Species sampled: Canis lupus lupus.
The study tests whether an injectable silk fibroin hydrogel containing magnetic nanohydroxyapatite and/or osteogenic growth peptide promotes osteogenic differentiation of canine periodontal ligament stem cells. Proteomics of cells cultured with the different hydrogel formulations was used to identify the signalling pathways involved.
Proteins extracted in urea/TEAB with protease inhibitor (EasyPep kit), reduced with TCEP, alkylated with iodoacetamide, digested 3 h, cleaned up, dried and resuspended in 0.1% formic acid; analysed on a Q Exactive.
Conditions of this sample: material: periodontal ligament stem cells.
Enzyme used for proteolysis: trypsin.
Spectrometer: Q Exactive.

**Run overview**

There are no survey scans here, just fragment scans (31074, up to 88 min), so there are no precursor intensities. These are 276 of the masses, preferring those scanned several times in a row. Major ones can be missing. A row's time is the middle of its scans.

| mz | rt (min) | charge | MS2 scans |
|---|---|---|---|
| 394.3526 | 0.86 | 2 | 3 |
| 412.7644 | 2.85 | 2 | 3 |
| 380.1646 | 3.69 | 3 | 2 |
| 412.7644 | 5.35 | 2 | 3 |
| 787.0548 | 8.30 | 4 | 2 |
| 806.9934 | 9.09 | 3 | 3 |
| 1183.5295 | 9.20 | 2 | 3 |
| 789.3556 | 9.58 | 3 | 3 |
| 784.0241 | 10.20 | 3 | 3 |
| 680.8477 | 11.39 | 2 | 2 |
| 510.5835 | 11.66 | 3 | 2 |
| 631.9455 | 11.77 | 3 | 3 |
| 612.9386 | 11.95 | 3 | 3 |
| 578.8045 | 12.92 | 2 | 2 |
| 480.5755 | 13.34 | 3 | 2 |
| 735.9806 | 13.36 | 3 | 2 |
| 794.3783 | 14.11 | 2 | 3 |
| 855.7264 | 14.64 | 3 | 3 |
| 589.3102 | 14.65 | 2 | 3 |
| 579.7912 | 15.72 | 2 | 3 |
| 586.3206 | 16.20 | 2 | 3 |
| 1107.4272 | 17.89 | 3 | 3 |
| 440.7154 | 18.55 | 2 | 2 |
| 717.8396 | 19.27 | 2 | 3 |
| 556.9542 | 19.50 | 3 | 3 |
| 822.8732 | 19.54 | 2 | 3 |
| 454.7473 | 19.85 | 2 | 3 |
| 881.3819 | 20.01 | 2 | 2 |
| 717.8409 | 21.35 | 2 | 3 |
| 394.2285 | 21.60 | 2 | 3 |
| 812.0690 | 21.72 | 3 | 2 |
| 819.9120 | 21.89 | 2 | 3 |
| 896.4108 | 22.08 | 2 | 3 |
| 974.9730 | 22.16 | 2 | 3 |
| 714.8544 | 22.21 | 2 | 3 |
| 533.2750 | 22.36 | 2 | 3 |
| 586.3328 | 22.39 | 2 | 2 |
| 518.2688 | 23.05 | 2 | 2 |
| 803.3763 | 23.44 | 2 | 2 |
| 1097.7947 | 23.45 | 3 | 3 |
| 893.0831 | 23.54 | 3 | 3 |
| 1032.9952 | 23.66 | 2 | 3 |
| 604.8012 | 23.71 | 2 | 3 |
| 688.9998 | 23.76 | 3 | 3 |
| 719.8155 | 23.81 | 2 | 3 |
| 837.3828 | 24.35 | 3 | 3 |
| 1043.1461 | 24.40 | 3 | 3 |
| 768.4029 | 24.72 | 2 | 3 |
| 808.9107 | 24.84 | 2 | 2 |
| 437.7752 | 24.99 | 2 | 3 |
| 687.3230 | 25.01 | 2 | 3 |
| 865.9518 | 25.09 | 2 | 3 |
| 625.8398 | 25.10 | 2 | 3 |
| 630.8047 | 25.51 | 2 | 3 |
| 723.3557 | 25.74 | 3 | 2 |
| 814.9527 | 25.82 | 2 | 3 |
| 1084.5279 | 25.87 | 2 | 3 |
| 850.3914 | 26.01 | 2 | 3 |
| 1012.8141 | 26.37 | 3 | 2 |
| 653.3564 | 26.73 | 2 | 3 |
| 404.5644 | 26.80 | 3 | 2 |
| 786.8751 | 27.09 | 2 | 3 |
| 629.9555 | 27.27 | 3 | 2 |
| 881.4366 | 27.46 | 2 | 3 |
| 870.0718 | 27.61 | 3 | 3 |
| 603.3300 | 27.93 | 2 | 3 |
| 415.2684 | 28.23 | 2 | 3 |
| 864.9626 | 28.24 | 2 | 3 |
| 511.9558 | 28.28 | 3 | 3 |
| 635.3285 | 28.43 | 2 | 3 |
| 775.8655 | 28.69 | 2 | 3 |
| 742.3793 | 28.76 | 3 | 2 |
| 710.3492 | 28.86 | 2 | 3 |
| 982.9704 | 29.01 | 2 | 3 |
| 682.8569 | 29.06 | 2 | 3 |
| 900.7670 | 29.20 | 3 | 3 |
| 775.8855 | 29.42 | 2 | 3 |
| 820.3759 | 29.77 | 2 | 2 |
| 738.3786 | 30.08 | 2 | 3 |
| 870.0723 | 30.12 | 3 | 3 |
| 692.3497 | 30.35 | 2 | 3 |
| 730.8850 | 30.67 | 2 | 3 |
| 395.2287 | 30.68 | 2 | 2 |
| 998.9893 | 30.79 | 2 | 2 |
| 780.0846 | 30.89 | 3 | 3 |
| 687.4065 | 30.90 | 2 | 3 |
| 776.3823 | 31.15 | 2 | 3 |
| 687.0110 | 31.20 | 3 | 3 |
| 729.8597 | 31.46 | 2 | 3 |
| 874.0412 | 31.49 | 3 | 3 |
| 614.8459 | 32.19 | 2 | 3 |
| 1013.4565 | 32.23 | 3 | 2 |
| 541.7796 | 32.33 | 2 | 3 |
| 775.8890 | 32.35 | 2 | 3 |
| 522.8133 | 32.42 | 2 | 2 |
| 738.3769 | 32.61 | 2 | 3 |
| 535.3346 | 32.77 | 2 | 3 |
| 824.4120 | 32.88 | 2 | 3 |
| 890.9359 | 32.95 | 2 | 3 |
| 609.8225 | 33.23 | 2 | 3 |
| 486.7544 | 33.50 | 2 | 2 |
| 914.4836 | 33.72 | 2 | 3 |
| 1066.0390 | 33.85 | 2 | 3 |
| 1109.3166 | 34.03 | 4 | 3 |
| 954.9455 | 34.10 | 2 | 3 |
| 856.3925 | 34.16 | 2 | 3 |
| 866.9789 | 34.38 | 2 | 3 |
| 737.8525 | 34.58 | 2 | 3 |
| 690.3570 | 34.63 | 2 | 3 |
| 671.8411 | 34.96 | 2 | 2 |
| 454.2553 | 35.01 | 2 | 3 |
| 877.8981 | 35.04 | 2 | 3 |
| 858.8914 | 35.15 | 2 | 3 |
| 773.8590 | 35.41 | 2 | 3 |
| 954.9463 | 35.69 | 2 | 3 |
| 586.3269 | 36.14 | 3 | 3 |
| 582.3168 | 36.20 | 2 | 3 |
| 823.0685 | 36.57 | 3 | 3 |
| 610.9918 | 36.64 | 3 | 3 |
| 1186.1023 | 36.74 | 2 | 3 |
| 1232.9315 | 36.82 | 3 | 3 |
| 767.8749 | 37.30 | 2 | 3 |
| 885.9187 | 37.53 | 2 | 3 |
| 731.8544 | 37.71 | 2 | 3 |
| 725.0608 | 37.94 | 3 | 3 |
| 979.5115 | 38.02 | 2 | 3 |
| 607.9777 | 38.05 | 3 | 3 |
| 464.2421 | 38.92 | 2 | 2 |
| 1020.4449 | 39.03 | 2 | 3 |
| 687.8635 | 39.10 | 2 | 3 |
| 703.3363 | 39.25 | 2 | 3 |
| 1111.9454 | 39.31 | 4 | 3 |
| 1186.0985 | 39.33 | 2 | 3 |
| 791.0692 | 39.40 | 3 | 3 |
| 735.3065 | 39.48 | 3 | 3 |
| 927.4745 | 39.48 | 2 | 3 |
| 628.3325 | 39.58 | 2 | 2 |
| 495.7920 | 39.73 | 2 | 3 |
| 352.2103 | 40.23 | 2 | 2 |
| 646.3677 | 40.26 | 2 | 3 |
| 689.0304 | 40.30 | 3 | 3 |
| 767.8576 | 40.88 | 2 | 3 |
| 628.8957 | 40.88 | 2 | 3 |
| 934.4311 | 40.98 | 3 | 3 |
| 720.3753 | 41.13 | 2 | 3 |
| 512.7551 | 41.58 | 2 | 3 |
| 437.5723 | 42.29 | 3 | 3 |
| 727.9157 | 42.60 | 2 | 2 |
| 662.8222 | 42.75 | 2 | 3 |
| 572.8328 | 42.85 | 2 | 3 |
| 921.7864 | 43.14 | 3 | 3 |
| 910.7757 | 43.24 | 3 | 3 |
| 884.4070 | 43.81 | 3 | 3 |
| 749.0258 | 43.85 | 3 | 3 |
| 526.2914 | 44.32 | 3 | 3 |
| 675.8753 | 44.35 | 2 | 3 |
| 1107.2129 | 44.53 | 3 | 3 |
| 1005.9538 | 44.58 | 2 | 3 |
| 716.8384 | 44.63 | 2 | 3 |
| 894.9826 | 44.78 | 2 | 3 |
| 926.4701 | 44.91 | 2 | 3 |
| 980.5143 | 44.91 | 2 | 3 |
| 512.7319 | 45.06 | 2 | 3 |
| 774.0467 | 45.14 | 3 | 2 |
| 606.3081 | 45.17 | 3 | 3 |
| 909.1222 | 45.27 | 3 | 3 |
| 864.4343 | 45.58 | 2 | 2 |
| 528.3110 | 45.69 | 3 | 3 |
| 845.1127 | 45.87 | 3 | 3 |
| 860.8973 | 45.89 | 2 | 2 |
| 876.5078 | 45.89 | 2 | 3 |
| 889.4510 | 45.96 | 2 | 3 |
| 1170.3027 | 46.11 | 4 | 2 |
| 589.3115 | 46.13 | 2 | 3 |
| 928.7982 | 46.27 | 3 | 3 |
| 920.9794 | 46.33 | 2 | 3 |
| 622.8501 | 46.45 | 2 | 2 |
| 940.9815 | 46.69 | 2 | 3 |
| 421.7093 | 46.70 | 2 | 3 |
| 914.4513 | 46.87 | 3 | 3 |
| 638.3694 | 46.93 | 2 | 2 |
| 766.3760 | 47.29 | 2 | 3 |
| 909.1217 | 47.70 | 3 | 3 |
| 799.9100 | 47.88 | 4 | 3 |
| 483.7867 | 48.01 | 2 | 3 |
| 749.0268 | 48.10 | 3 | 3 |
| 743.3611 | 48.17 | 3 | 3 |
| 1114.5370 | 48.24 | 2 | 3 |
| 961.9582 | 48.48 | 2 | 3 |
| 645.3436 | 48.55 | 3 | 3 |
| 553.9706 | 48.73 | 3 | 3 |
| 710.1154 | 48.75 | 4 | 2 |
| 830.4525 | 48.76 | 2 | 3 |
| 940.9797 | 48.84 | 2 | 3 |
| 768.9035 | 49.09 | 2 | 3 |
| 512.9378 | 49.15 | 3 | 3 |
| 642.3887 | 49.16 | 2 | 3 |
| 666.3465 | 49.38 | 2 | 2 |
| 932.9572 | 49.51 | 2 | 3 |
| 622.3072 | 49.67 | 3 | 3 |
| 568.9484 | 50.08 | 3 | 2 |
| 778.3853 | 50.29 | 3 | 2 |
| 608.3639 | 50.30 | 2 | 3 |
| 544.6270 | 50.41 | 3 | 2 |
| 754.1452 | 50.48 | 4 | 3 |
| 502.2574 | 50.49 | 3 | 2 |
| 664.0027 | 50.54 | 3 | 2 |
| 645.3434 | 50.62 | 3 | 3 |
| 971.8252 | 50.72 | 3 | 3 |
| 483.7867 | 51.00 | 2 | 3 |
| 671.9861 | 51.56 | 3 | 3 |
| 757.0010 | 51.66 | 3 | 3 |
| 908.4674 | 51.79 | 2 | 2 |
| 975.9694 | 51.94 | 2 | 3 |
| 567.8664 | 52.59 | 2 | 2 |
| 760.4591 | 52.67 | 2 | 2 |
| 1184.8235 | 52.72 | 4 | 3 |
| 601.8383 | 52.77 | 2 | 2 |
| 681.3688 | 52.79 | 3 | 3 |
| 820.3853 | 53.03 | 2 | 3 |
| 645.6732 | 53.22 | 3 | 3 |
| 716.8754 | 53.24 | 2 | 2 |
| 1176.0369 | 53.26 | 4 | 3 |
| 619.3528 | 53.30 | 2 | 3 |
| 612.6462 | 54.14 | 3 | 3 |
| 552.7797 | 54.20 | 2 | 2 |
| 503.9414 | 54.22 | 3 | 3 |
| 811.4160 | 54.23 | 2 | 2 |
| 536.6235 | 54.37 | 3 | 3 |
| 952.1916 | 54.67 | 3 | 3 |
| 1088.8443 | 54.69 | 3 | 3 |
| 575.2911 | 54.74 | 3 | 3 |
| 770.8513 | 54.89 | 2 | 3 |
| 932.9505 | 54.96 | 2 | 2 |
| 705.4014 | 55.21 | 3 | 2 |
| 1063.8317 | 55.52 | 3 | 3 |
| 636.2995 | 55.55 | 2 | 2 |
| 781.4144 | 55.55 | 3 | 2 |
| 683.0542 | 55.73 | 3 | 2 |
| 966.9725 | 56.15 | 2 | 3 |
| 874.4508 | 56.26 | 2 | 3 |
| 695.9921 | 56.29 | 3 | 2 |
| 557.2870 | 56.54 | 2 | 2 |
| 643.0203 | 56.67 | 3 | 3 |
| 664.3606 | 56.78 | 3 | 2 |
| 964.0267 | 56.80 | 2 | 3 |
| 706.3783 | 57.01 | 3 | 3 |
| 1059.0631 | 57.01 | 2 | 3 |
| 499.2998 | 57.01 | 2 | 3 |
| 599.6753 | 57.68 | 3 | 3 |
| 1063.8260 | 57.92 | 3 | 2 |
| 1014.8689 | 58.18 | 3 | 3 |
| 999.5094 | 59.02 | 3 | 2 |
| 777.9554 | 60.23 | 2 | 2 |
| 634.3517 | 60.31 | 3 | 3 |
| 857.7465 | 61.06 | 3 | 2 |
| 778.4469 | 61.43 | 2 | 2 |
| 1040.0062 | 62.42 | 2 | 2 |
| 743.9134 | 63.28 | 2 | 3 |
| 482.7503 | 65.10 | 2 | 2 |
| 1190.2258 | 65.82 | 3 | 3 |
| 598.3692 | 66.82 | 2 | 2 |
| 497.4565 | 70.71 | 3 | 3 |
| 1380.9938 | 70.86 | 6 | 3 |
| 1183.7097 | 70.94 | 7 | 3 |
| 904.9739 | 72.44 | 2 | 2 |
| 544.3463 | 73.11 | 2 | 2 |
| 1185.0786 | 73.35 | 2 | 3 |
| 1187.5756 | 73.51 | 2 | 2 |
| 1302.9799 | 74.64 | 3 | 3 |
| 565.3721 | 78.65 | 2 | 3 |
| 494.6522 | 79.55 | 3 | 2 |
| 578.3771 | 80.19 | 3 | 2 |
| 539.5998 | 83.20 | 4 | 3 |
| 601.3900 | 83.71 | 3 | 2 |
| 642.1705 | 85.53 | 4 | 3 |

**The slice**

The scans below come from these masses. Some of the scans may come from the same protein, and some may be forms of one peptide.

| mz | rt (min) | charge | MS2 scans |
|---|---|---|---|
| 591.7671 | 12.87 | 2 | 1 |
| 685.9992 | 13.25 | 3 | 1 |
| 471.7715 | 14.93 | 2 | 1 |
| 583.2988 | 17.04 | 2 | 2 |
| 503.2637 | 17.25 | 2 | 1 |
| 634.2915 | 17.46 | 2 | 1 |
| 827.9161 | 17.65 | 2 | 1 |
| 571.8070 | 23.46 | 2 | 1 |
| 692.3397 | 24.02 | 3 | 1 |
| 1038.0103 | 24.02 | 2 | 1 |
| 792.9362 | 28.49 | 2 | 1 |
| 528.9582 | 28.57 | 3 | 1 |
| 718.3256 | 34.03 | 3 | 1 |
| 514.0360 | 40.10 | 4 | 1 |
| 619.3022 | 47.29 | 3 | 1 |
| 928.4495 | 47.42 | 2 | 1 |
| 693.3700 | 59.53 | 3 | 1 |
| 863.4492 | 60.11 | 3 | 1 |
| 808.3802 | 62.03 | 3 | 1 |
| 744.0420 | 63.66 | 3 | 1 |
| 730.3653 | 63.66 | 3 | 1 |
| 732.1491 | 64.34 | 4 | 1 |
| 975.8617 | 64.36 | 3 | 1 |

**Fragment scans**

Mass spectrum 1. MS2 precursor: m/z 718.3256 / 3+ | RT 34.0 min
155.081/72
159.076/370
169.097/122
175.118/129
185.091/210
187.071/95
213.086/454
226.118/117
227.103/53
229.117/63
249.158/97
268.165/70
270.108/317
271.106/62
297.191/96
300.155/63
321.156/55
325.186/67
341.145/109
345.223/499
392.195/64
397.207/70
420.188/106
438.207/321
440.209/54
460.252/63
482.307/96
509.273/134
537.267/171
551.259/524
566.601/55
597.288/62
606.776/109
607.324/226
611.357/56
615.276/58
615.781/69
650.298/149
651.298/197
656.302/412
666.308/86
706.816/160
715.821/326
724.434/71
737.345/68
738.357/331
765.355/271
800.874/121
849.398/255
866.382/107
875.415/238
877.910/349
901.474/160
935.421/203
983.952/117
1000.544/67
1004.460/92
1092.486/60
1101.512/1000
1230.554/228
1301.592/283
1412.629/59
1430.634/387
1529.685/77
Proposed peptide: DAPDGPAVEAEPEHMFDGLR, secure
Source protein: Plectin (PLEC, A0A8I3MZG2)
Labelled peaks: int(GP) = 155.081; a2 = 159.076; int(AP) = 169.097; y1 = 175.118; int(PD-CO) = 185.091; b2 = 187.071; int(PD) = 213.086; int(GPA) = 226.118; int(EP) = 227.103; int(VE) = 229.117; int(PAV) = 268.165; int(PDG) = 270.108; int(AVE) = 300.155; int(GPAV) = 325.186; int(APDG) = 341.145; y3 = 345.223; int(PAVE) = 397.207; y4 = 460.252; int(PDGPAV) = 537.267; y9++ = 551.259; int(PAVEAE) = 597.288; y10-H2O++ = 606.776; y5 = 607.324; y10++ = 615.781; y11++ = 651.298; y18+++ = 656.302; y12-H2O++ = 706.816; y12++ = 715.821; y6 = 738.357; y13++ = 765.355; y14++ = 800.874; y15++ = 849.398; y7 = 875.415; y16++ = 877.910; y17++ = 935.421; y18++ = 983.952; y8 = 1004.460; y9 = 1101.512; y10 = 1230.554; y11 = 1301.592; y12-H2O = 1412.629; y12 = 1430.634

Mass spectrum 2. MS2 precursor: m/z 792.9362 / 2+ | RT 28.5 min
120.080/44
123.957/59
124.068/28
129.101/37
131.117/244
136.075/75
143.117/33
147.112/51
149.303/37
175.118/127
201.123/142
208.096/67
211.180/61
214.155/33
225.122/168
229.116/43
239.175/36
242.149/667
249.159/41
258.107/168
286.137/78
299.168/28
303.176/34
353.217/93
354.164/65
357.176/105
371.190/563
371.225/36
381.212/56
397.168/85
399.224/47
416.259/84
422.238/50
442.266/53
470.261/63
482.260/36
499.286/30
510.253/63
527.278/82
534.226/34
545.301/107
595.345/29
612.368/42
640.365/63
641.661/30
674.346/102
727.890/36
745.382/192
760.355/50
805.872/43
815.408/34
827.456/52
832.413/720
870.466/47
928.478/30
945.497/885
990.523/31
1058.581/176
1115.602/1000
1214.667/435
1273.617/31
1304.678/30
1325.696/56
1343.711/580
Proposed peptide: LQEVGILSAEELQR, secure
Source protein: Plectin (PLEC, A0A8I3MZG2)
Labelled peaks: y1 = 175.118; int(LS) = 201.123; a2 = 214.155; b2-NH3 = 225.122; int(EV) = 229.116; b2 = 242.149; int(QE) = 258.107; int(EVG) = 286.137; y2 = 303.176; b3-NH3 = 354.164; int(QEV) = 357.176; b3 = 371.190; int(GILS) = 371.225; int(EVGI) = 399.224; y3 = 416.259; a4 = 442.266; b4 = 470.261; a5 = 499.286; b5-NH3 = 510.253; b5 = 527.278; y4 = 545.301; a6 = 612.368; b6 = 640.365; y5 = 674.346; y6 = 745.382; y7 = 832.413; y8-NH3 = 928.478; y8 = 945.497; y9 = 1058.581; y10 = 1115.602; y11 = 1214.667; y12-H2O = 1325.696; y12 = 1343.711

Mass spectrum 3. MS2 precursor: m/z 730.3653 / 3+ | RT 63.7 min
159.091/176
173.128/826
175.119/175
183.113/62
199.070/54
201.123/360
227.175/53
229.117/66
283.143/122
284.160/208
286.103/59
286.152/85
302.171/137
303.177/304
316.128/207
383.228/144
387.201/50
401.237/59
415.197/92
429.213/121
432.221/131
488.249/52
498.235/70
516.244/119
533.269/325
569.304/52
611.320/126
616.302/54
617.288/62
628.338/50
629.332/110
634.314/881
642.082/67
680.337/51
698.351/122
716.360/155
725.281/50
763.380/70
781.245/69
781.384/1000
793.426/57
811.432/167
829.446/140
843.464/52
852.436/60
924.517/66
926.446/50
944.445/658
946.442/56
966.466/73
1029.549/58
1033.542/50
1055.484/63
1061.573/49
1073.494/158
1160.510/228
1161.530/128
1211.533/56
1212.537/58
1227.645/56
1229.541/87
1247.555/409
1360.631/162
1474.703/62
Proposed peptide: TVTVWELLSSEYFTTEQR, secure
Source protein: Plectin (PLEC, A0A8I3MZG2)
Labelled peaks: imm W = 159.091; a2 = 173.128; y1 = 175.119; b2-H2O = 183.113; b2 = 201.123; int(LL) = 227.175; b3-H2O = 284.160; y2-NH3 = 286.152; b3 = 302.171; y2 = 303.177; int(WE) = 316.128; b4-H2O = 383.228; int(TVW) = 387.201; b4 = 401.237; y3-NH3 = 415.197; int(WEL) = 429.213; y3 = 432.221; y4-NH3 = 516.244; y4 = 533.269; b5-H2O = 569.304; y5-H2O = 616.302; y5-NH3 = 617.288; y5 = 634.314; b6-H2O = 698.351; b6 = 716.360; y6-H2O = 763.380; y6 = 781.384; b7-H2O = 811.432; b7 = 829.446; b8-H2O = 924.517; y7-H2O = 926.446; y7 = 944.445; b9 = 1029.549; y8-H2O = 1055.484; y8 = 1073.494; y9 = 1160.510; y10-H2O = 1229.541; y10 = 1247.555; y11 = 1360.631

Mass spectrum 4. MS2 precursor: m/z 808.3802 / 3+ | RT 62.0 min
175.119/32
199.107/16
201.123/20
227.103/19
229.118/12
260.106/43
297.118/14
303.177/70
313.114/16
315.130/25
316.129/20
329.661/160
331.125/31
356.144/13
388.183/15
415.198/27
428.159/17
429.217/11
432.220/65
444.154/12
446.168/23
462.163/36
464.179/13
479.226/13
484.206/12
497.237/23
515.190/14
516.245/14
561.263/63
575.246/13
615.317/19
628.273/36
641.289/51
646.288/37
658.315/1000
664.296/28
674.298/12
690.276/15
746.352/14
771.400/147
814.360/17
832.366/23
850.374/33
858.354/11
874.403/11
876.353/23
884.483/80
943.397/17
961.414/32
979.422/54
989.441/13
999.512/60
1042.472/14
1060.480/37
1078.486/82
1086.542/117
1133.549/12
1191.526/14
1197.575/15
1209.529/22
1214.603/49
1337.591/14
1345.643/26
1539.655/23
Proposed peptide: SGSTMSLWEVMQSDLIPEEQR, secure
Source protein: Plectin (PLEC, A0A8I3MZG2)
Labelled peaks: y1 = 175.119; int(PE-CO) = 199.107; int(SL) = 201.123; int(PE) = 227.103; int(EV) = 229.118; int(MQ) = 260.106; y2 = 303.177; int(QSD-H2O) = 313.114; b4-H2O = 315.130; int(WE) = 316.129; y5++ = 329.661; int(QSD) = 331.125; int(PEE) = 356.144; y3-NH3 = 415.198; y3 = 432.220; b5-H2O = 446.168; int(MQSD) = 462.163; b5 = 464.179; int(PEEQ) = 484.206; int(SLWE) = 516.245; y4 = 561.263; y5-NH3 = 641.289; b7-H2O = 646.288; y5 = 658.315; b7 = 664.296; y6 = 771.400; b8-H2O = 832.366; b8 = 850.374; y7 = 884.483; b9-H2O = 961.414; b9 = 979.422; y8 = 999.512; b10-H2O = 1060.480; b10 = 1078.486; y9 = 1086.542; b11-H2O = 1191.526; y10-NH3 = 1197.575; b11 = 1209.529; y10 = 1214.603; b12 = 1337.591; y11 = 1345.643; b14 = 1539.655

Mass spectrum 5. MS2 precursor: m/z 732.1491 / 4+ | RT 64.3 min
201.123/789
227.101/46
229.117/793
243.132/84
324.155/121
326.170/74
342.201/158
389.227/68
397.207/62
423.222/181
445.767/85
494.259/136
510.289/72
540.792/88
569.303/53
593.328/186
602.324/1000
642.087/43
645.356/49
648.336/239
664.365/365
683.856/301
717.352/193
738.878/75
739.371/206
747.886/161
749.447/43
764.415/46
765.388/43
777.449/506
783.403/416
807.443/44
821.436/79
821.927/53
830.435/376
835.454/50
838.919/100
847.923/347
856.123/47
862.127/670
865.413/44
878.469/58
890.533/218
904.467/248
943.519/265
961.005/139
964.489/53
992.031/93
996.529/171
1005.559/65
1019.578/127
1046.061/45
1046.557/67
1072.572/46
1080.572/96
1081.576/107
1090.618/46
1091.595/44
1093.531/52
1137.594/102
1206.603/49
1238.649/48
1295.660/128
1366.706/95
Proposed peptide: DLLPPEVAVALLEAQAGTGHIIDPATSAR, secure
Source protein: Plectin (PLEC, A0A8I3MZG2)
Labelled peaks: a2 = 201.123; int(PE) = 227.101; b2 = 229.117; int(LE) = 243.132; int(PPE) = 324.155; int(PEV) = 326.170; b3 = 342.201; int(PEVA) = 397.207; int(PPEV) = 423.222; int(PPEVA) = 494.259; y10++ = 540.792; y11++ = 569.303; int(PPEVAV) = 593.328; y6 = 602.324; y13++ = 648.336; y14++ = 683.856; y7 = 717.352; y15-H2O++ = 738.878; y15-NH3++ = 739.371; y15++ = 747.886; b7 = 764.415; y16++ = 783.403; y8 = 830.435; b8 = 835.454; y17-H2O++ = 838.919; y17++ = 847.923; y26+++ = 862.127; y18++ = 904.467; y9 = 943.519; y19++ = 961.005; b20++ = 992.031; y20++ = 996.529; b10 = 1005.559; y21++ = 1046.061; y21++ 13C = 1046.557; y22-H2O++ = 1072.572; y10 = 1080.572; y22++ = 1081.576; y11 = 1137.594; y12 = 1238.649; y13 = 1295.660; y14 = 1366.706

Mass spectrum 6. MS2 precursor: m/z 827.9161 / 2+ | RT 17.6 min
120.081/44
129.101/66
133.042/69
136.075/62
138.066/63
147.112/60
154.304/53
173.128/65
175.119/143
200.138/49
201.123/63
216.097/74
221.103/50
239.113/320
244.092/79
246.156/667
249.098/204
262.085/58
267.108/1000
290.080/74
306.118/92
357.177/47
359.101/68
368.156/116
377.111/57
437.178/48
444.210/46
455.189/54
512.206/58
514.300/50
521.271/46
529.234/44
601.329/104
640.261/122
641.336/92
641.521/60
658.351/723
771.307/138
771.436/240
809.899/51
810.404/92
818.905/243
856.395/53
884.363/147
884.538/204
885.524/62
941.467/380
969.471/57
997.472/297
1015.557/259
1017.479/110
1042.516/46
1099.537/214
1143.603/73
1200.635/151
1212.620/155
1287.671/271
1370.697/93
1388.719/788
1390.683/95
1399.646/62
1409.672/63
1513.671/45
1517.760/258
Proposed peptide: HETSGQMLLPLSDAR, secure
Source protein: Plectin (PLEC, A0A8I3MZG2)
Labelled peaks: int(LS-CO) = 173.128; y1 = 175.119; int(LS) = 201.123; a2 = 239.113; y2 = 246.156; b2-H2O = 249.098; b2 = 267.108; b3 = 368.156; b4-H2O = 437.178; b4 = 455.189; b5 = 512.206; b6 = 640.261; y6 = 658.351; b7 = 771.307; y7 = 771.436; precursor-H2O++ = 818.905; b9 = 997.472; y9 = 1015.557; y11 = 1200.635; y12 = 1287.671; y13-H2O = 1370.697; y13 = 1388.719; b13 = 1409.672; y14 = 1517.760

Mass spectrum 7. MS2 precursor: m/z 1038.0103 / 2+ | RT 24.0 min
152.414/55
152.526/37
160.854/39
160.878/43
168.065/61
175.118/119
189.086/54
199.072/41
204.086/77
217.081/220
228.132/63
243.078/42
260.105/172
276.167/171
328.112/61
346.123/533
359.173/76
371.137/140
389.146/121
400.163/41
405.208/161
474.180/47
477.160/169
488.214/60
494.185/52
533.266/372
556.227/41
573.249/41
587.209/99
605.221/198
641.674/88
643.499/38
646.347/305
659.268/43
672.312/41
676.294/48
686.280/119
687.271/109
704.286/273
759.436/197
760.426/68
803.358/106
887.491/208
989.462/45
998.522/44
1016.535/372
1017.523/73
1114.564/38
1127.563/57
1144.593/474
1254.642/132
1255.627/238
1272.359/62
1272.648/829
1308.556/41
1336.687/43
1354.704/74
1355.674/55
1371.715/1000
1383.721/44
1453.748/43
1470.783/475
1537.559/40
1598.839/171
Proposed peptide: SEEMQVVQQEQLLQETR, secure
Source protein: Plectin (PLEC, A0A8I3MZG2)
Labelled peaks: y1 = 175.118; a2 = 189.086; b2-H2O = 199.072; b2 = 217.081; int(QV) = 228.132; int(MQ) = 260.105; y2 = 276.167; b3-H2O = 328.112; b3 = 346.123; int(MQV) = 359.173; int(EMQ-H2O) = 371.137; int(EMQ) = 389.146; y3 = 405.208; b4 = 477.160; int(EMQV) = 488.214; y4 = 533.266; b5-H2O = 587.209; b5 = 605.221; y5 = 646.347; a6 = 676.294; b6-H2O = 686.280; b6 = 704.286; y6 = 759.436; b7 = 803.358; y7 = 887.491; y8-H2O = 998.522; y8 = 1016.535; y9-NH3 = 1127.563; y9 = 1144.593; y10-H2O = 1254.642; y10-NH3 = 1255.627; y10 = 1272.648; y11 = 1371.715; y12-NH3 = 1453.748; y12 = 1470.783; y13 = 1598.839

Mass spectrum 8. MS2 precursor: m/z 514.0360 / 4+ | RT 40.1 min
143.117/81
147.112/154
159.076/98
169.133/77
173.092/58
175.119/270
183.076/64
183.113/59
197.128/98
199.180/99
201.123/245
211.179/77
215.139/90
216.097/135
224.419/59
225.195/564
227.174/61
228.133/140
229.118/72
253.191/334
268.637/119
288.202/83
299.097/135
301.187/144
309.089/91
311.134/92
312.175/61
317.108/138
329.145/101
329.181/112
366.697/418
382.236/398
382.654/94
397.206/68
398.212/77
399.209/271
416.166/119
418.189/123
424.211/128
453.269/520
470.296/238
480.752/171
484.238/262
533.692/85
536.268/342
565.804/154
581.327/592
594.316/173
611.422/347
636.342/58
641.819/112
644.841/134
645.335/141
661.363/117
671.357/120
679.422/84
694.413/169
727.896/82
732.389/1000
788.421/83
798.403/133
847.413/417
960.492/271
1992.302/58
Proposed peptide: [+26.0157]-LLEAQIATGGIIDPVHSHR, probable
Source protein: Plectin (PLEC, A0A8I3MZG2)
Labelled peaks: int(TG) = 159.076; int(PV-CO) = 169.133; int(AT) = 173.092; y1 = 175.119; int(PV) = 197.128; int(II-CO) = 199.180; int(ID-CO) = 201.123; int(TGG) = 216.097; a2 = 225.195; int(II) = 227.174; int(GGI) = 228.133; int(ID) = 229.118; b2 = 253.191; y4++ = 268.637; int(EAQ-H2O) = 311.134; y2 = 312.175; int(EAQ) = 329.145; int(TGGI) = 329.181; y6++ = 366.697; b3 = 382.236; y3 = 399.209; y7++ = 424.211; b4 = 453.269; y8++ = 480.752; y4 = 536.268; y10++ = 565.804; b5 = 581.327; y11++ = 594.316; y12++ = 644.841; y13-H2O++ = 671.357; b6 = 694.413; y14-H2O++ = 727.896; y6 = 732.389; y7 = 847.413; y8 = 960.492

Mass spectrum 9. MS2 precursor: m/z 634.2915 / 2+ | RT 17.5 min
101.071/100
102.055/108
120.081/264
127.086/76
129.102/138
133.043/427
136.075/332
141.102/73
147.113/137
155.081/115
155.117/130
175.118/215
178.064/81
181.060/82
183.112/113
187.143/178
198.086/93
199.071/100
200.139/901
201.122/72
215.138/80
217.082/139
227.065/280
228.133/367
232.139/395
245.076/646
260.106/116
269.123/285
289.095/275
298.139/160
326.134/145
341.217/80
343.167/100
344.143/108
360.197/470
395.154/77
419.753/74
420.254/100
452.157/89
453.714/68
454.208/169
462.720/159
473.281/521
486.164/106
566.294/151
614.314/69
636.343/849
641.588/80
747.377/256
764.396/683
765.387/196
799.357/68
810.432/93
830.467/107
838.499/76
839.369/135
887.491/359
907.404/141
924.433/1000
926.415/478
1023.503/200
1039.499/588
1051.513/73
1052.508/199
Proposed peptide: EDVC[+57.0215]QYLQGR, secure
Source protein: Plectin (PLEC, A0A8I3MZG2)
Labelled peaks: imm Q = 101.071; a1 = 102.055; imm C(cam) = 133.043; imm Y = 136.075; y1 = 175.118; a2 = 217.082; b2-H2O = 227.065; y2 = 232.139; b2 = 245.076; int(VC[+57.0215]) = 260.106; int(C[+57.0215]Q) = 289.095; b3-H2O = 326.134; y3-NH3 = 343.167; b3 = 344.143; y3 = 360.197; int(C[+57.0215]QY) = 452.157; y7-NH3++ = 454.208; y7++ = 462.720; y4 = 473.281; b4-H2O = 486.164; y5 = 636.343; y6-NH3 = 747.377; y6 = 764.396; y7-NH3 = 907.404; y7 = 924.433; y8 = 1023.503

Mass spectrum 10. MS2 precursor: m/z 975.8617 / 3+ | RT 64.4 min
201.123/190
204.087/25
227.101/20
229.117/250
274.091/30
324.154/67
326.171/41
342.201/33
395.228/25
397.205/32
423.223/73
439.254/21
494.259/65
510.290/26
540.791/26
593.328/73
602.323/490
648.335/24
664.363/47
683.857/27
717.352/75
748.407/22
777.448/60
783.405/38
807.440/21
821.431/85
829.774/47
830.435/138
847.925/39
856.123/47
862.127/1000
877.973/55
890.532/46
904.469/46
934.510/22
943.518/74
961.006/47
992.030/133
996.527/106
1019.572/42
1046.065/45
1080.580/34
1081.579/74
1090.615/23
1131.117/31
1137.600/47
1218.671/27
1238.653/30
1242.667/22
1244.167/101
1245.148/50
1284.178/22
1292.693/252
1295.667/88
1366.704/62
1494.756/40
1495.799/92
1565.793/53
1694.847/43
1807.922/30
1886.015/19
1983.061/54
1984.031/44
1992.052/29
The same neutral mass as scan 5, in a different charge state and at about the same time. Recurring here: that scan's y16++, y17++, y18++, y19++, y20++, y21++, y22++ and y26+++.
Proposed peptide: DLLPPEVAVALLEAQAGTGHIIDPATSAR, secure
Source protein: Plectin (PLEC, A0A8I3MZG2)
Labelled peaks: a2 = 201.123; int(PE) = 227.101; b2 = 229.117; int(PPE) = 324.154; int(PEV) = 326.171; b3 = 342.201; int(PEVA) = 397.205; int(PPEV) = 423.223; b4 = 439.254; int(PPEVA) = 494.259; y10++ = 540.791; int(PPEVAV) = 593.328; y6 = 602.323; y13++ = 648.335; y14++ = 683.857; y7 = 717.352; y16++ = 783.405; y8 = 830.435; y17++ = 847.925; y26+++ = 862.127; y18++ = 904.469; b9 = 934.510; y9 = 943.518; y19++ = 961.006; b20++ = 992.030; y20++ = 996.527; y21++ = 1046.065; y10 = 1080.580; y22++ = 1081.579; y23++ = 1131.117; y11 = 1137.600; y12 = 1238.653; y25++ = 1244.167; y26-NH3++ = 1284.178; y26++ = 1292.693; y13 = 1295.667; y14 = 1366.704; y15 = 1494.756; y16 = 1565.793; y17 = 1694.847; y18 = 1807.922; b20 = 1983.061; y20 = 1992.052

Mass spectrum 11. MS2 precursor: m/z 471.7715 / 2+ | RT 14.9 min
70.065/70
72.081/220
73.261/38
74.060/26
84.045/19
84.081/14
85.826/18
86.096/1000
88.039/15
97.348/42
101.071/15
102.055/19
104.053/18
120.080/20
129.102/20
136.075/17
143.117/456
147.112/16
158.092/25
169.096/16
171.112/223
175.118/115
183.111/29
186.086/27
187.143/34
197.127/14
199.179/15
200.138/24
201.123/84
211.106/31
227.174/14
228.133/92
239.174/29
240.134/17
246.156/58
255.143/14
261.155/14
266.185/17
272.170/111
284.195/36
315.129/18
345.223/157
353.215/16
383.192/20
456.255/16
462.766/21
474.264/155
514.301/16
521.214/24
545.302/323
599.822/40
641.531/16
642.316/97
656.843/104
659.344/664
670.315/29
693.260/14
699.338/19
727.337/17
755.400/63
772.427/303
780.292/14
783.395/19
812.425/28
Proposed peptide: GLLNAEVAR, secure
Source protein: Plectin (PLEC, A0A8I3MZG2)
Labelled peaks: imm V = 72.081; imm E-H2O = 84.045; imm L/I = 86.096; imm E = 102.055; a2 = 143.117; y1-NH3 = 158.092; b2 = 171.112; y1 = 175.118; int(NA) = 186.086; int(LL-CO) = 199.179; int(LN-CO) = 200.138; int(LL) = 227.174; int(LN) = 228.133; y2 = 246.156; b3-H2O = 266.185; b3 = 284.195; int(NAE) = 315.129; y3 = 345.223; y4-H2O = 456.255; precursor-H2O++ = 462.766; y4 = 474.264; y5 = 545.302; y6-NH3 = 642.316; y6 = 659.344; y7-NH3 = 755.400; y7 = 772.427

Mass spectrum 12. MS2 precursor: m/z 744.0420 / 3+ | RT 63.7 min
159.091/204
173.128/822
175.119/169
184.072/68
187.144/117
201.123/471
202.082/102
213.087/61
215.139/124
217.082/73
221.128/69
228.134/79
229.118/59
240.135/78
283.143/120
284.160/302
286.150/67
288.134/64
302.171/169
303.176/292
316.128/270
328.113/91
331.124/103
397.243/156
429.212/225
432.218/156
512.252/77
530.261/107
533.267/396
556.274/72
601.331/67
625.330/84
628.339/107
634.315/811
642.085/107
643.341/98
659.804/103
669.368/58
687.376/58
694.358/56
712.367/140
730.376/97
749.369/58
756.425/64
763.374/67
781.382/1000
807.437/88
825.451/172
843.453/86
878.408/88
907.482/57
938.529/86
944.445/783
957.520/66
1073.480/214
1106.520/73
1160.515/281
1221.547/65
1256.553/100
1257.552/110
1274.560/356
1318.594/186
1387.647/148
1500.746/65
Proposed peptide: TVTIWELINSEYFTTEQR, secure
Source protein: Plectin (PLEC, A0A8I3MZG2)
Labelled peaks: imm W = 159.091; a2 = 173.128; y1 = 175.119; int(NS-H2O) = 184.072; int(TI-CO) = 187.144; b2 = 201.123; int(NS) = 202.082; int(TI) = 215.139; int(SE) = 217.082; int(IN) = 228.134; b3-H2O = 284.160; y2-NH3 = 286.150; int(WE-CO) = 288.134; b3 = 302.171; y2 = 303.176; int(WE) = 316.128; int(NSE) = 331.124; b4-H2O = 397.243; int(IWE) = 429.212; y3 = 432.218; int(TIWE) = 530.261; y4 = 533.267; b5 = 601.331; y5 = 634.315; b6-H2O = 712.367; b6 = 730.376; y6-H2O = 763.374; y6 = 781.382; b7-H2O = 825.451; b7 = 843.453; b8-H2O = 938.529; y7 = 944.445; y8 = 1073.480; y9 = 1160.515; y10-H2O = 1256.553; y10-H2O 13C = 1257.552; y10 = 1274.560; y11 = 1387.647; y12 = 1500.746

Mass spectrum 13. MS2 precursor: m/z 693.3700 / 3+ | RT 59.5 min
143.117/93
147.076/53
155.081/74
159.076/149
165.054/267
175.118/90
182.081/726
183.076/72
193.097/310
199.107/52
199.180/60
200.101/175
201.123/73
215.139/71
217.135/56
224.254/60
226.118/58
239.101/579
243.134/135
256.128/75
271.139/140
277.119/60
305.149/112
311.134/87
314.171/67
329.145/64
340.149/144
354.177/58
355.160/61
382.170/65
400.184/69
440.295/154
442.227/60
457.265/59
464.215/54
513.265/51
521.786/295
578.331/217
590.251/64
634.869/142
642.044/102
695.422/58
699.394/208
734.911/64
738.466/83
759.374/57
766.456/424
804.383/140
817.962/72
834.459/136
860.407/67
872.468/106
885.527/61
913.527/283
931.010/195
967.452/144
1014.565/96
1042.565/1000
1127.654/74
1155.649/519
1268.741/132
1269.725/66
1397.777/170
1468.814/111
Proposed peptide: GIIRPGTAFELLEAQAATGY, secure
Source protein: Plectin (PLEC, A0A8I3MZG2)
Labelled peaks: a2 = 143.117; int(PG) = 155.081; int(GT) = 159.076; y1 = 182.081; int(AQ) = 200.101; int(EL-CO) = 215.139; y2 = 239.101; int(EL) = 243.134; int(PGT) = 256.128; int(AQA) = 271.139; int(FE) = 277.119; int(EAQ-H2O) = 311.134; int(LEA) = 314.171; int(EAQ) = 329.145; y3 = 340.149; int(EAQA) = 400.184; b4 = 440.295; int(LEAQ) = 442.227; b9++ = 457.265; y5-H2O = 464.215; b10-NH3++ = 513.265; b10++ = 521.786; b11++ = 578.331; b12++ = 634.869; b7 = 695.422; b13++ = 699.394; b14++ = 734.911; a8 = 738.466; b8 = 766.456; b16++ = 834.459; a9 = 885.527; b9 = 913.527; a10 = 1014.565; b10 = 1042.565; a11 = 1127.654; b11 = 1155.649; b12 = 1268.741; b13 = 1397.777; b14 = 1468.814

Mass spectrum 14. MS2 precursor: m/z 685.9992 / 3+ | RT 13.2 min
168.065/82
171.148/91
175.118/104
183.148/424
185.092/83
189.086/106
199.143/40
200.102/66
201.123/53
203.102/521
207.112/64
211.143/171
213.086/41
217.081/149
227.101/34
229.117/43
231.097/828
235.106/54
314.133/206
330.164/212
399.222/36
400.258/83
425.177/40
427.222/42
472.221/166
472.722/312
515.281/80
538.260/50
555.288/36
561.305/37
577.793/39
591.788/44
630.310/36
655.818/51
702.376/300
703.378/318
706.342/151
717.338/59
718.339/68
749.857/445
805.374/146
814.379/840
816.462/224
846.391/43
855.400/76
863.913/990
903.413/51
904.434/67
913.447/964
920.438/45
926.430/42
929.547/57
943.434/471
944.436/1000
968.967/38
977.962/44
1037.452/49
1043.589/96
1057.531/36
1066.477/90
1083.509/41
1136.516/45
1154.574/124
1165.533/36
Proposed peptide: TEVVESTQVYTEEETRR, secure
Source protein: Plectin (PLEC, A0A8I3MZG2)
Labelled peaks: int(VV-CO) = 171.148; y1 = 175.118; int(ST) = 189.086; int(VV) = 199.143; int(EV-CO) = 201.123; a2 = 203.102; b2-H2O = 213.086; int(ES) = 217.081; int(EV) = 229.117; b2 = 231.097; b3 = 330.164; y4 = 561.305; y9++ = 591.788; y10++ = 655.818; y11++ = 706.342; y12++ = 749.857; y13-H2O++ = 805.374; y13++ = 814.379; y14-NH3++ = 855.400; y14++ = 863.913; y7-NH3 = 903.413; y15-H2O++ = 904.434; y15++ = 913.447; y7 = 920.438; y16-H2O++ = 968.967; y16++ = 977.962; y8-NH3 = 1066.477; y8 = 1083.509

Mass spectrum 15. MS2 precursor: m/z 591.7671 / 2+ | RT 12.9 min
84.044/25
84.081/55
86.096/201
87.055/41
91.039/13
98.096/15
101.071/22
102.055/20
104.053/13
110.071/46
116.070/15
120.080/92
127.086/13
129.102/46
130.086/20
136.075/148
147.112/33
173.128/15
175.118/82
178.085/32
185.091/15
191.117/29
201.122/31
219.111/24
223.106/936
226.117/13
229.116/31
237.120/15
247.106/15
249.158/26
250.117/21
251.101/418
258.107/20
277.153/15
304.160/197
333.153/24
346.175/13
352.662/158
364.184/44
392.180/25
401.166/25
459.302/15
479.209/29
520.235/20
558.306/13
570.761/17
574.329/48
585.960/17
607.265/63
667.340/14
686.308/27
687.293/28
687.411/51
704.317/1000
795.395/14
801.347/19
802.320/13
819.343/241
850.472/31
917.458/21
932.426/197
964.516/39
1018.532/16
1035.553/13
Proposed peptide: SYLDPSTDER, secure
Source protein: Plectin (PLEC, A0A8I3MZG2)
Labelled peaks: imm E-H2O = 84.044; imm L/I = 86.096; imm E = 102.055; imm Y = 136.075; y1 = 175.118; int(PS) = 185.091; int(LD-CO) = 201.122; a2 = 223.106; int(LD) = 229.116; int(YL-CO) = 249.158; b2 = 251.101; int(YL) = 277.153; y2 = 304.160; b3-H2O = 346.175; y6++ = 352.662; b3 = 364.184; int(YLD) = 392.180; y7-H2O++ = 401.166; b4 = 479.209; y4 = 520.235; y5 = 607.265; y6-H2O = 686.308; y6-NH3 = 687.293; y6 = 704.317; y7-NH3 = 802.320; y7 = 819.343; y8 = 932.426

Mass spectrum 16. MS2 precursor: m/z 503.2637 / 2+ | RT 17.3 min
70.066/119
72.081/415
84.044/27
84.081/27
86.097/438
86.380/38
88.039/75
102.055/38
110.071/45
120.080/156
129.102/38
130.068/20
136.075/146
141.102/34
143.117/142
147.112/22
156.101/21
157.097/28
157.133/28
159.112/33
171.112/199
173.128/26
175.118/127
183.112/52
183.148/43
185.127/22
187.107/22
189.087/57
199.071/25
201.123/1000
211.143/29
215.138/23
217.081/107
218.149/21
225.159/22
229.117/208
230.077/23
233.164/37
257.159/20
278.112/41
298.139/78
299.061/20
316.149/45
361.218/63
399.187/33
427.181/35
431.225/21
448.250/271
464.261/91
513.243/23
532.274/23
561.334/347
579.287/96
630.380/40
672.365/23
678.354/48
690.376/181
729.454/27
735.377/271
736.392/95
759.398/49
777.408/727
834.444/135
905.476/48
Proposed peptide: DLSELSSVR, secure
Source protein: Plectin (PLEC, A0A8I3MZG2)
Labelled peaks: imm V = 72.081; imm E-H2O = 84.044; imm L/I = 86.097; a1 = 88.039; imm E = 102.055; int(SV-CO) = 159.112; y1 = 175.118; int(SV) = 187.107; int(SE-CO) = 189.087; int(SE-H2O) = 199.071; a2 = 201.123; int(SE) = 217.081; b2 = 229.117; y2-NH3 = 257.159; b3-H2O = 298.139; b3 = 316.149; y3 = 361.218; b4-H2O = 427.181; y4-NH3 = 431.225; y4 = 448.250; y5 = 561.334; y6-H2O = 672.365; y6 = 690.376; y7-H2O = 759.398; y7 = 777.408

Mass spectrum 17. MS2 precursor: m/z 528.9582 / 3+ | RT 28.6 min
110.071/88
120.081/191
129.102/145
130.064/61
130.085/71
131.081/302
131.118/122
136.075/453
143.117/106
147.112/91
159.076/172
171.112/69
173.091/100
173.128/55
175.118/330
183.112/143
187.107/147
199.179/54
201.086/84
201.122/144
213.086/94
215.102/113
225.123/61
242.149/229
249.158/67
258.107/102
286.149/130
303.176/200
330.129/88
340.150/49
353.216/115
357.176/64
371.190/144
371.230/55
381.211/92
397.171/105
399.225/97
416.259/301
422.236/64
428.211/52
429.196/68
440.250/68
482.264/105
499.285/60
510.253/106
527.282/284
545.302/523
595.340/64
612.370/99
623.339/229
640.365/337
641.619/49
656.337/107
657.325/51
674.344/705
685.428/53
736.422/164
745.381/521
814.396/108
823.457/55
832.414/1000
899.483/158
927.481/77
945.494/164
Same neutral mass as scan 2, at another charge and at about the same time. Recurring here: scan 2's y1, y2, y3, y4, y5, y6, y7 and y8.
Proposed peptide: LQEVGILSAEELQR, secure
Source protein: Plectin (PLEC, A0A8I3MZG2)
Labelled peaks: int(SA-CO) = 131.081; int(GI-CO) = 143.117; int(SA) = 159.076; int(GI) = 171.112; int(AE-CO) = 173.091; int(LS-CO) = 173.128; y1 = 175.118; int(LS-H2O) = 183.112; int(AE) = 201.086; int(LS) = 201.122; b2-NH3 = 225.123; b2 = 242.149; int(QE) = 258.107; y2-NH3 = 286.149; y2 = 303.176; int(AEE) = 330.129; int(QEV) = 357.176; b3 = 371.190; int(GILS) = 371.230; int(EVGI) = 399.225; y3 = 416.259; a5 = 499.285; b5-NH3 = 510.253; b5 = 527.282; y4 = 545.302; a6 = 612.370; b6-NH3 = 623.339; b6 = 640.365; y5-H2O = 656.337; y5 = 674.344; b7-NH3 = 736.422; y6 = 745.381; y7-H2O = 814.396; b8-NH3 = 823.457; y7 = 832.414; y8-H2O = 927.481; y8 = 945.494

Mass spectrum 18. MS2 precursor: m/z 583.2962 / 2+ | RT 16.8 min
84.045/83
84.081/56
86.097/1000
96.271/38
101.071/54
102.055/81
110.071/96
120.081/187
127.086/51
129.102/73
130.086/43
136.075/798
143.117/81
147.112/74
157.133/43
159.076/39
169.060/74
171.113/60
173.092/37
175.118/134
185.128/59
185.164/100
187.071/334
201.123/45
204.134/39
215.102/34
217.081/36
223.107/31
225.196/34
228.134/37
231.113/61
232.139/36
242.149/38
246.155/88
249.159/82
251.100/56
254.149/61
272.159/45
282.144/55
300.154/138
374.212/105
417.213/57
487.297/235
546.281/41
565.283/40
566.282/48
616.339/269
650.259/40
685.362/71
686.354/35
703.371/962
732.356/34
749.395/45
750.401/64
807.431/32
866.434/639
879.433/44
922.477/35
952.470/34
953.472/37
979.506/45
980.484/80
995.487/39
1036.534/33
Proposed peptide: EGLYSELQAR, secure
Source protein: Plectin (PLEC, A0A8I3MZG2)
Labelled peaks: imm E-H2O = 84.045; imm L/I = 86.097; imm Q = 101.071; a1 = 102.055; imm Y = 136.075; int(GL-CO) = 143.117; a2 = 159.076; b2-H2O = 169.060; int(GL) = 171.113; y1 = 175.118; b2 = 187.071; int(SE) = 217.081; int(YS-CO) = 223.107; int(LQ) = 242.149; y2 = 246.155; int(YS) = 251.100; a3 = 272.159; b3-H2O = 282.144; b3 = 300.154; y3 = 374.212; y4 = 487.297; y5 = 616.339; y6-H2O = 685.362; y6 = 703.371; y7 = 866.434; y9 = 1036.534

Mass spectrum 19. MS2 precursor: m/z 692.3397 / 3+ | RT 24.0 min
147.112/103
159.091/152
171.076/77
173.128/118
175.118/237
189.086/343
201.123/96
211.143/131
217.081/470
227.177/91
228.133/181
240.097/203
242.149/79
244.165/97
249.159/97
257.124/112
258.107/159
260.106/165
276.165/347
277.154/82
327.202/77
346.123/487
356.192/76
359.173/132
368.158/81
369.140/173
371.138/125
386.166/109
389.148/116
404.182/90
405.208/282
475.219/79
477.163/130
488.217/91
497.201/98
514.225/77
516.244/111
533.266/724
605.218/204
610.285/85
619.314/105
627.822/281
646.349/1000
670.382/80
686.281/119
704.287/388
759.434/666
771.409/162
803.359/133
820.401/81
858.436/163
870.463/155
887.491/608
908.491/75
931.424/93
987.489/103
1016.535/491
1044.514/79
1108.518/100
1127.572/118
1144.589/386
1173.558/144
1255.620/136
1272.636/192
The same neutral mass as scan 7, in a different charge state and at about the same time. The peaks in common include that scan's y2, y3, y4, y5, y6, y7, y8 and y9.
Proposed peptide: SEEMQVVQQEQLLQETR, secure
Source protein: Plectin (PLEC, A0A8I3MZG2)
Labelled peaks: y1 = 175.118; a2 = 189.086; b2 = 217.081; int(QV) = 228.133; int(QE-H2O) = 240.097; int(QL) = 242.149; int(QQ) = 257.124; int(QE) = 258.107; int(MQ) = 260.106; y2 = 276.165; int(QVV) = 327.202; b3 = 346.123; int(VQQ) = 356.192; int(MQV) = 359.173; int(EMQ-H2O) = 371.138; int(QQE) = 386.166; int(EMQ) = 389.148; y3 = 405.208; b4 = 477.163; int(EMQV) = 488.217; int(QQEQ) = 514.225; y4-NH3 = 516.244; y4 = 533.266; b5 = 605.218; y10-H2O++ = 627.822; y5 = 646.349; b6-H2O = 686.281; b6 = 704.287; y6 = 759.434; b7 = 803.359; y7-NH3 = 870.463; y7 = 887.491; y8 = 1016.535; y9-NH3 = 1127.572; y9 = 1144.589; y10-NH3 = 1255.620

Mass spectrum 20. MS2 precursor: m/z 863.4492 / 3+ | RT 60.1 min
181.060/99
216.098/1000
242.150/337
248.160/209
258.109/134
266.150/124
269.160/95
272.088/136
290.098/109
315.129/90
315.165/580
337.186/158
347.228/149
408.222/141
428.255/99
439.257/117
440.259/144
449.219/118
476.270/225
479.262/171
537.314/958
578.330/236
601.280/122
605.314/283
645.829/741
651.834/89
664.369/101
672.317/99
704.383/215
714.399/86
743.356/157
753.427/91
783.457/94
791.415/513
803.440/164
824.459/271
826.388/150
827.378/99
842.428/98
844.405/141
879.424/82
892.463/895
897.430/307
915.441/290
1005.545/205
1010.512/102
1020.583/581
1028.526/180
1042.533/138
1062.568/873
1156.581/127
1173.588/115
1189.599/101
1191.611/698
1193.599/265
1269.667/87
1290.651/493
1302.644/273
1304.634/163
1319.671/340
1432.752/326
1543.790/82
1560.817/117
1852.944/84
Proposed peptide: SQVLDEATALQLQEGLTSVEEVTK, secure
Source protein: Plectin (PLEC, A0A8I3MZG2)
Labelled peaks: b2 = 216.098; int(LQ) = 242.150; y2 = 248.160; int(QE) = 258.109; int(QEG) = 315.129; b3 = 315.165; y3 = 347.228; b4 = 428.255; y4 = 476.270; y5 = 605.314; b6 = 672.317; y6 = 704.383; b7 = 743.356; y7 = 791.415; b8-H2O = 826.388; b8-NH3 = 827.378; b8 = 844.405; y8 = 892.463; b9-H2O = 897.430; b9 = 915.441; y9 = 1005.545; b10-H2O = 1010.512; b10 = 1028.526; y10 = 1062.568; b11 = 1156.581; y11 = 1191.611; b12 = 1269.667; y12-NH3 = 1302.644; y12 = 1319.671; y13 = 1432.752; y14-NH3 = 1543.790; y14 = 1560.817

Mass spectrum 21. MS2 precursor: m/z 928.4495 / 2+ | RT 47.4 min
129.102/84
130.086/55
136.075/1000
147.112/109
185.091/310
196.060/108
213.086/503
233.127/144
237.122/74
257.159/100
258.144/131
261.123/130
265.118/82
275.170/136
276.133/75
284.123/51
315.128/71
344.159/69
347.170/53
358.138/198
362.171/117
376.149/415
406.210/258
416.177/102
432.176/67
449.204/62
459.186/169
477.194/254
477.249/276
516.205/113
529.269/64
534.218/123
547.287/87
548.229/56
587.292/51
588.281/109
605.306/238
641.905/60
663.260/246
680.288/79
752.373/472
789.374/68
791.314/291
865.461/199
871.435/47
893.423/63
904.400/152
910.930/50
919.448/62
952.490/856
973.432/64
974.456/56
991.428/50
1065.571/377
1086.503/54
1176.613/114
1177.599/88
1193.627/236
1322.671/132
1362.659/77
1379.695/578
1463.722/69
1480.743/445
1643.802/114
Proposed peptide: DPYTGEQISLFQAMQK, secure
Source protein: Plectin (PLEC, A0A8I3MZG2)
Labelled peaks: y1-H2O = 129.102; y1-NH3 = 130.086; imm Y = 136.075; y1 = 147.112; a2 = 185.091; b2 = 213.086; int(PY-CO) = 233.127; int(YT-CO) = 237.122; y2-H2O = 257.159; y2-NH3 = 258.144; int(PY) = 261.123; int(YT) = 265.118; y2 = 275.170; int(FQ) = 276.133; int(GEQ) = 315.128; int(PYT-H2O) = 344.159; int(FQA) = 347.170; b3-H2O = 358.138; int(PYT) = 362.171; b3 = 376.149; y3 = 406.210; int(TGEQ) = 416.177; a4 = 449.204; b4-H2O = 459.186; b4 = 477.194; y4 = 477.249; b5-H2O = 516.205; b5 = 534.218; int(PYTGE) = 548.229; y5-NH3 = 588.281; y5 = 605.306; b6 = 663.260; y6 = 752.373; b7 = 791.314; y7 = 865.461; b8 = 904.400; precursor-H2O++ = 919.448; y8 = 952.490; b9-H2O = 973.432; b9 = 991.428; y9 = 1065.571; b10-H2O = 1086.503; y10-NH3 = 1176.613; y10 = 1193.627; y11 = 1322.671; y12-NH3 = 1362.659; y12 = 1379.695; y13-NH3 = 1463.722; y13 = 1480.743; y14 = 1643.802

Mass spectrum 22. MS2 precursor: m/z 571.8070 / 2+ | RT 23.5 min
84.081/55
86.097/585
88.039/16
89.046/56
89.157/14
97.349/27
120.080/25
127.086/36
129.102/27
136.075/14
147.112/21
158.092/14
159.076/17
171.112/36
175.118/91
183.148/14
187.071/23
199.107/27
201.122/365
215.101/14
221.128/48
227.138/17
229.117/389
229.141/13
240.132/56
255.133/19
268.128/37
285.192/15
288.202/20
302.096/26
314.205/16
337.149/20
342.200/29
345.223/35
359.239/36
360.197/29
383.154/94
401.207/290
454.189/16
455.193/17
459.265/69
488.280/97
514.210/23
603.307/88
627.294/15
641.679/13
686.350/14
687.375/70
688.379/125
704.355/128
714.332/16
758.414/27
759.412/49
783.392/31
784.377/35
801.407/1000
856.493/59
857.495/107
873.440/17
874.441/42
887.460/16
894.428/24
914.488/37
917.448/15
Proposed peptide: DLIPTDEALR, secure
Source protein: Plectin (PLEC, A0A8I3MZG2)
Labelled peaks: imm L/I = 86.097; a1 = 88.039; y1-NH3 = 158.092; int(PT-CO) = 171.112; y1 = 175.118; int(PT) = 199.107; a2 = 201.122; b2 = 229.117; y2 = 288.202; a3 = 314.205; b3 = 342.200; y3 = 359.239; y7++ = 401.207; y4 = 488.280; int(PTDEA) = 514.210; y5 = 603.307; int(PTDEAL) = 627.294; y6-H2O = 686.350; y6 = 704.355; y7-H2O = 783.392; y7 = 801.407; y8 = 914.488

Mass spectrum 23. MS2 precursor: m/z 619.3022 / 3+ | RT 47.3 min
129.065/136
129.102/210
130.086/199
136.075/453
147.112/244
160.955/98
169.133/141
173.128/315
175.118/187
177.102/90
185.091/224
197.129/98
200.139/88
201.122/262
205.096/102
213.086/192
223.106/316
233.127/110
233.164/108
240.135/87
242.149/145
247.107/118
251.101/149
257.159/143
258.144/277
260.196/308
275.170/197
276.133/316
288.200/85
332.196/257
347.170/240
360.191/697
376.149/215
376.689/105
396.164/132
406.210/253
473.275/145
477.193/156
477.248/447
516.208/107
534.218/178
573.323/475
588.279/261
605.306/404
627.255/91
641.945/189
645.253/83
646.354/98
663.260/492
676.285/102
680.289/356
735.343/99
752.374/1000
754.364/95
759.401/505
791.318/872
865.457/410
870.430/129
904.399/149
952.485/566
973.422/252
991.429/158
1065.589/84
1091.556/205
The same neutral mass as scan 21, at another charge and at about the same time. Recurring here: scan 21's y1, y2, y3, y4, y5, y6, y7 and y8.
Proposed peptide: DPYTGEQISLFQAMQK, probable
Source protein: Plectin (PLEC, A0A8I3MZG2)
Labelled peaks: y1-H2O = 129.102; y1-NH3 = 130.086; imm Y = 136.075; y1 = 147.112; int(IS-CO) = 173.128; a2 = 185.091; int(IS) = 201.122; b2 = 213.086; int(QI) = 242.149; y2-H2O = 257.159; y2-NH3 = 258.144; y2 = 275.170; int(FQ) = 276.133; int(FQA) = 347.170; b3 = 376.149; y6++ = 376.689; y3 = 406.210; b4 = 477.193; y4 = 477.248; b5-H2O = 516.208; b5 = 534.218; y5-NH3 = 588.279; y5 = 605.306; b6-H2O = 645.253; b6 = 663.260; y6-NH3 = 735.343; y6 = 752.374; b7 = 791.318; y7 = 865.457; b8 = 904.399; y8 = 952.485; b9-H2O = 973.422; b9 = 991.429

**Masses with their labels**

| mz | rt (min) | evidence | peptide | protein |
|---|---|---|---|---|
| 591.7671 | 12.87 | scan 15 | SYLDPSTDER | PLEC |
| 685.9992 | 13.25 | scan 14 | TEVVESTQVYTEEETRR | PLEC |
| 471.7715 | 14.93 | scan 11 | GLLNAEVAR | PLEC |
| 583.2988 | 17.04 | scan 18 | EGLYSELQAR | PLEC |
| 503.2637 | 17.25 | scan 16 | DLSELSSVR | PLEC |
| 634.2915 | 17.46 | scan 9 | EDVC[+57.0215]QYLQGR | PLEC |
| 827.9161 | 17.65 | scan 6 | HETSGQMLLPLSDAR | PLEC |
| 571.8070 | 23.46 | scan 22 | DLIPTDEALR | PLEC |
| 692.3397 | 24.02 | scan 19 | SEEMQVVQQEQLLQETR | PLEC |
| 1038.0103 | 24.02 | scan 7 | SEEMQVVQQEQLLQETR | PLEC |
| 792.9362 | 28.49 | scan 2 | LQEVGILSAEELQR | PLEC |
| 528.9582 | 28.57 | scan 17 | LQEVGILSAEELQR | PLEC |
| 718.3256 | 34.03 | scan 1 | DAPDGPAVEAEPEHMFDGLR | PLEC |
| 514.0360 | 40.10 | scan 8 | [+26.0157]-LLEAQIATGGIIDPVHSHR | PLEC |
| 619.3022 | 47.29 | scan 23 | DPYTGEQISLFQAMQK | PLEC |
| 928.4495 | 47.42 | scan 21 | DPYTGEQISLFQAMQK | PLEC |
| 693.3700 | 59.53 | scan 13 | GIIRPGTAFELLEAQAATGY | PLEC |
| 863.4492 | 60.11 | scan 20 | SQVLDEATALQLQEGLTSVEEVTK | PLEC |
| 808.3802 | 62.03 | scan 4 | SGSTMSLWEVMQSDLIPEEQR | PLEC |
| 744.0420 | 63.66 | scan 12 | TVTIWELINSEYFTTEQR | PLEC |
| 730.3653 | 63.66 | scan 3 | TVTVWELLSSEYFTTEQR | PLEC |
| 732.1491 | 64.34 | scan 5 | DLLPPEVAVALLEAQAGTGHIIDPATSAR | PLEC |
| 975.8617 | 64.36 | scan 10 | DLLPPEVAVALLEAQAGTGHIIDPATSAR | PLEC |

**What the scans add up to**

- Scans 1, 2, 3, 4, 5, 6, 7, 8, 9, 10, 11, 12, 13, 14, 15, 16, 17, 18, 19, 20, 21, 22 and 23: 19 peptides of Plectin (PLEC, A0A8I3MZG2). These scans cover residues 2590-2606, 2748-2767, 2775-2788, 2803-2812, 2896-2911, 2922-2940, 3038-3055, 3164-3192, 3339-3348, 3367-3384, 3457-3465, 3666-3682, 3698-3718, 3830-3838, 3906-3915, 3962-3971, 3984-3998, 4017-4040 and 4073-4092 of its 4664 residues.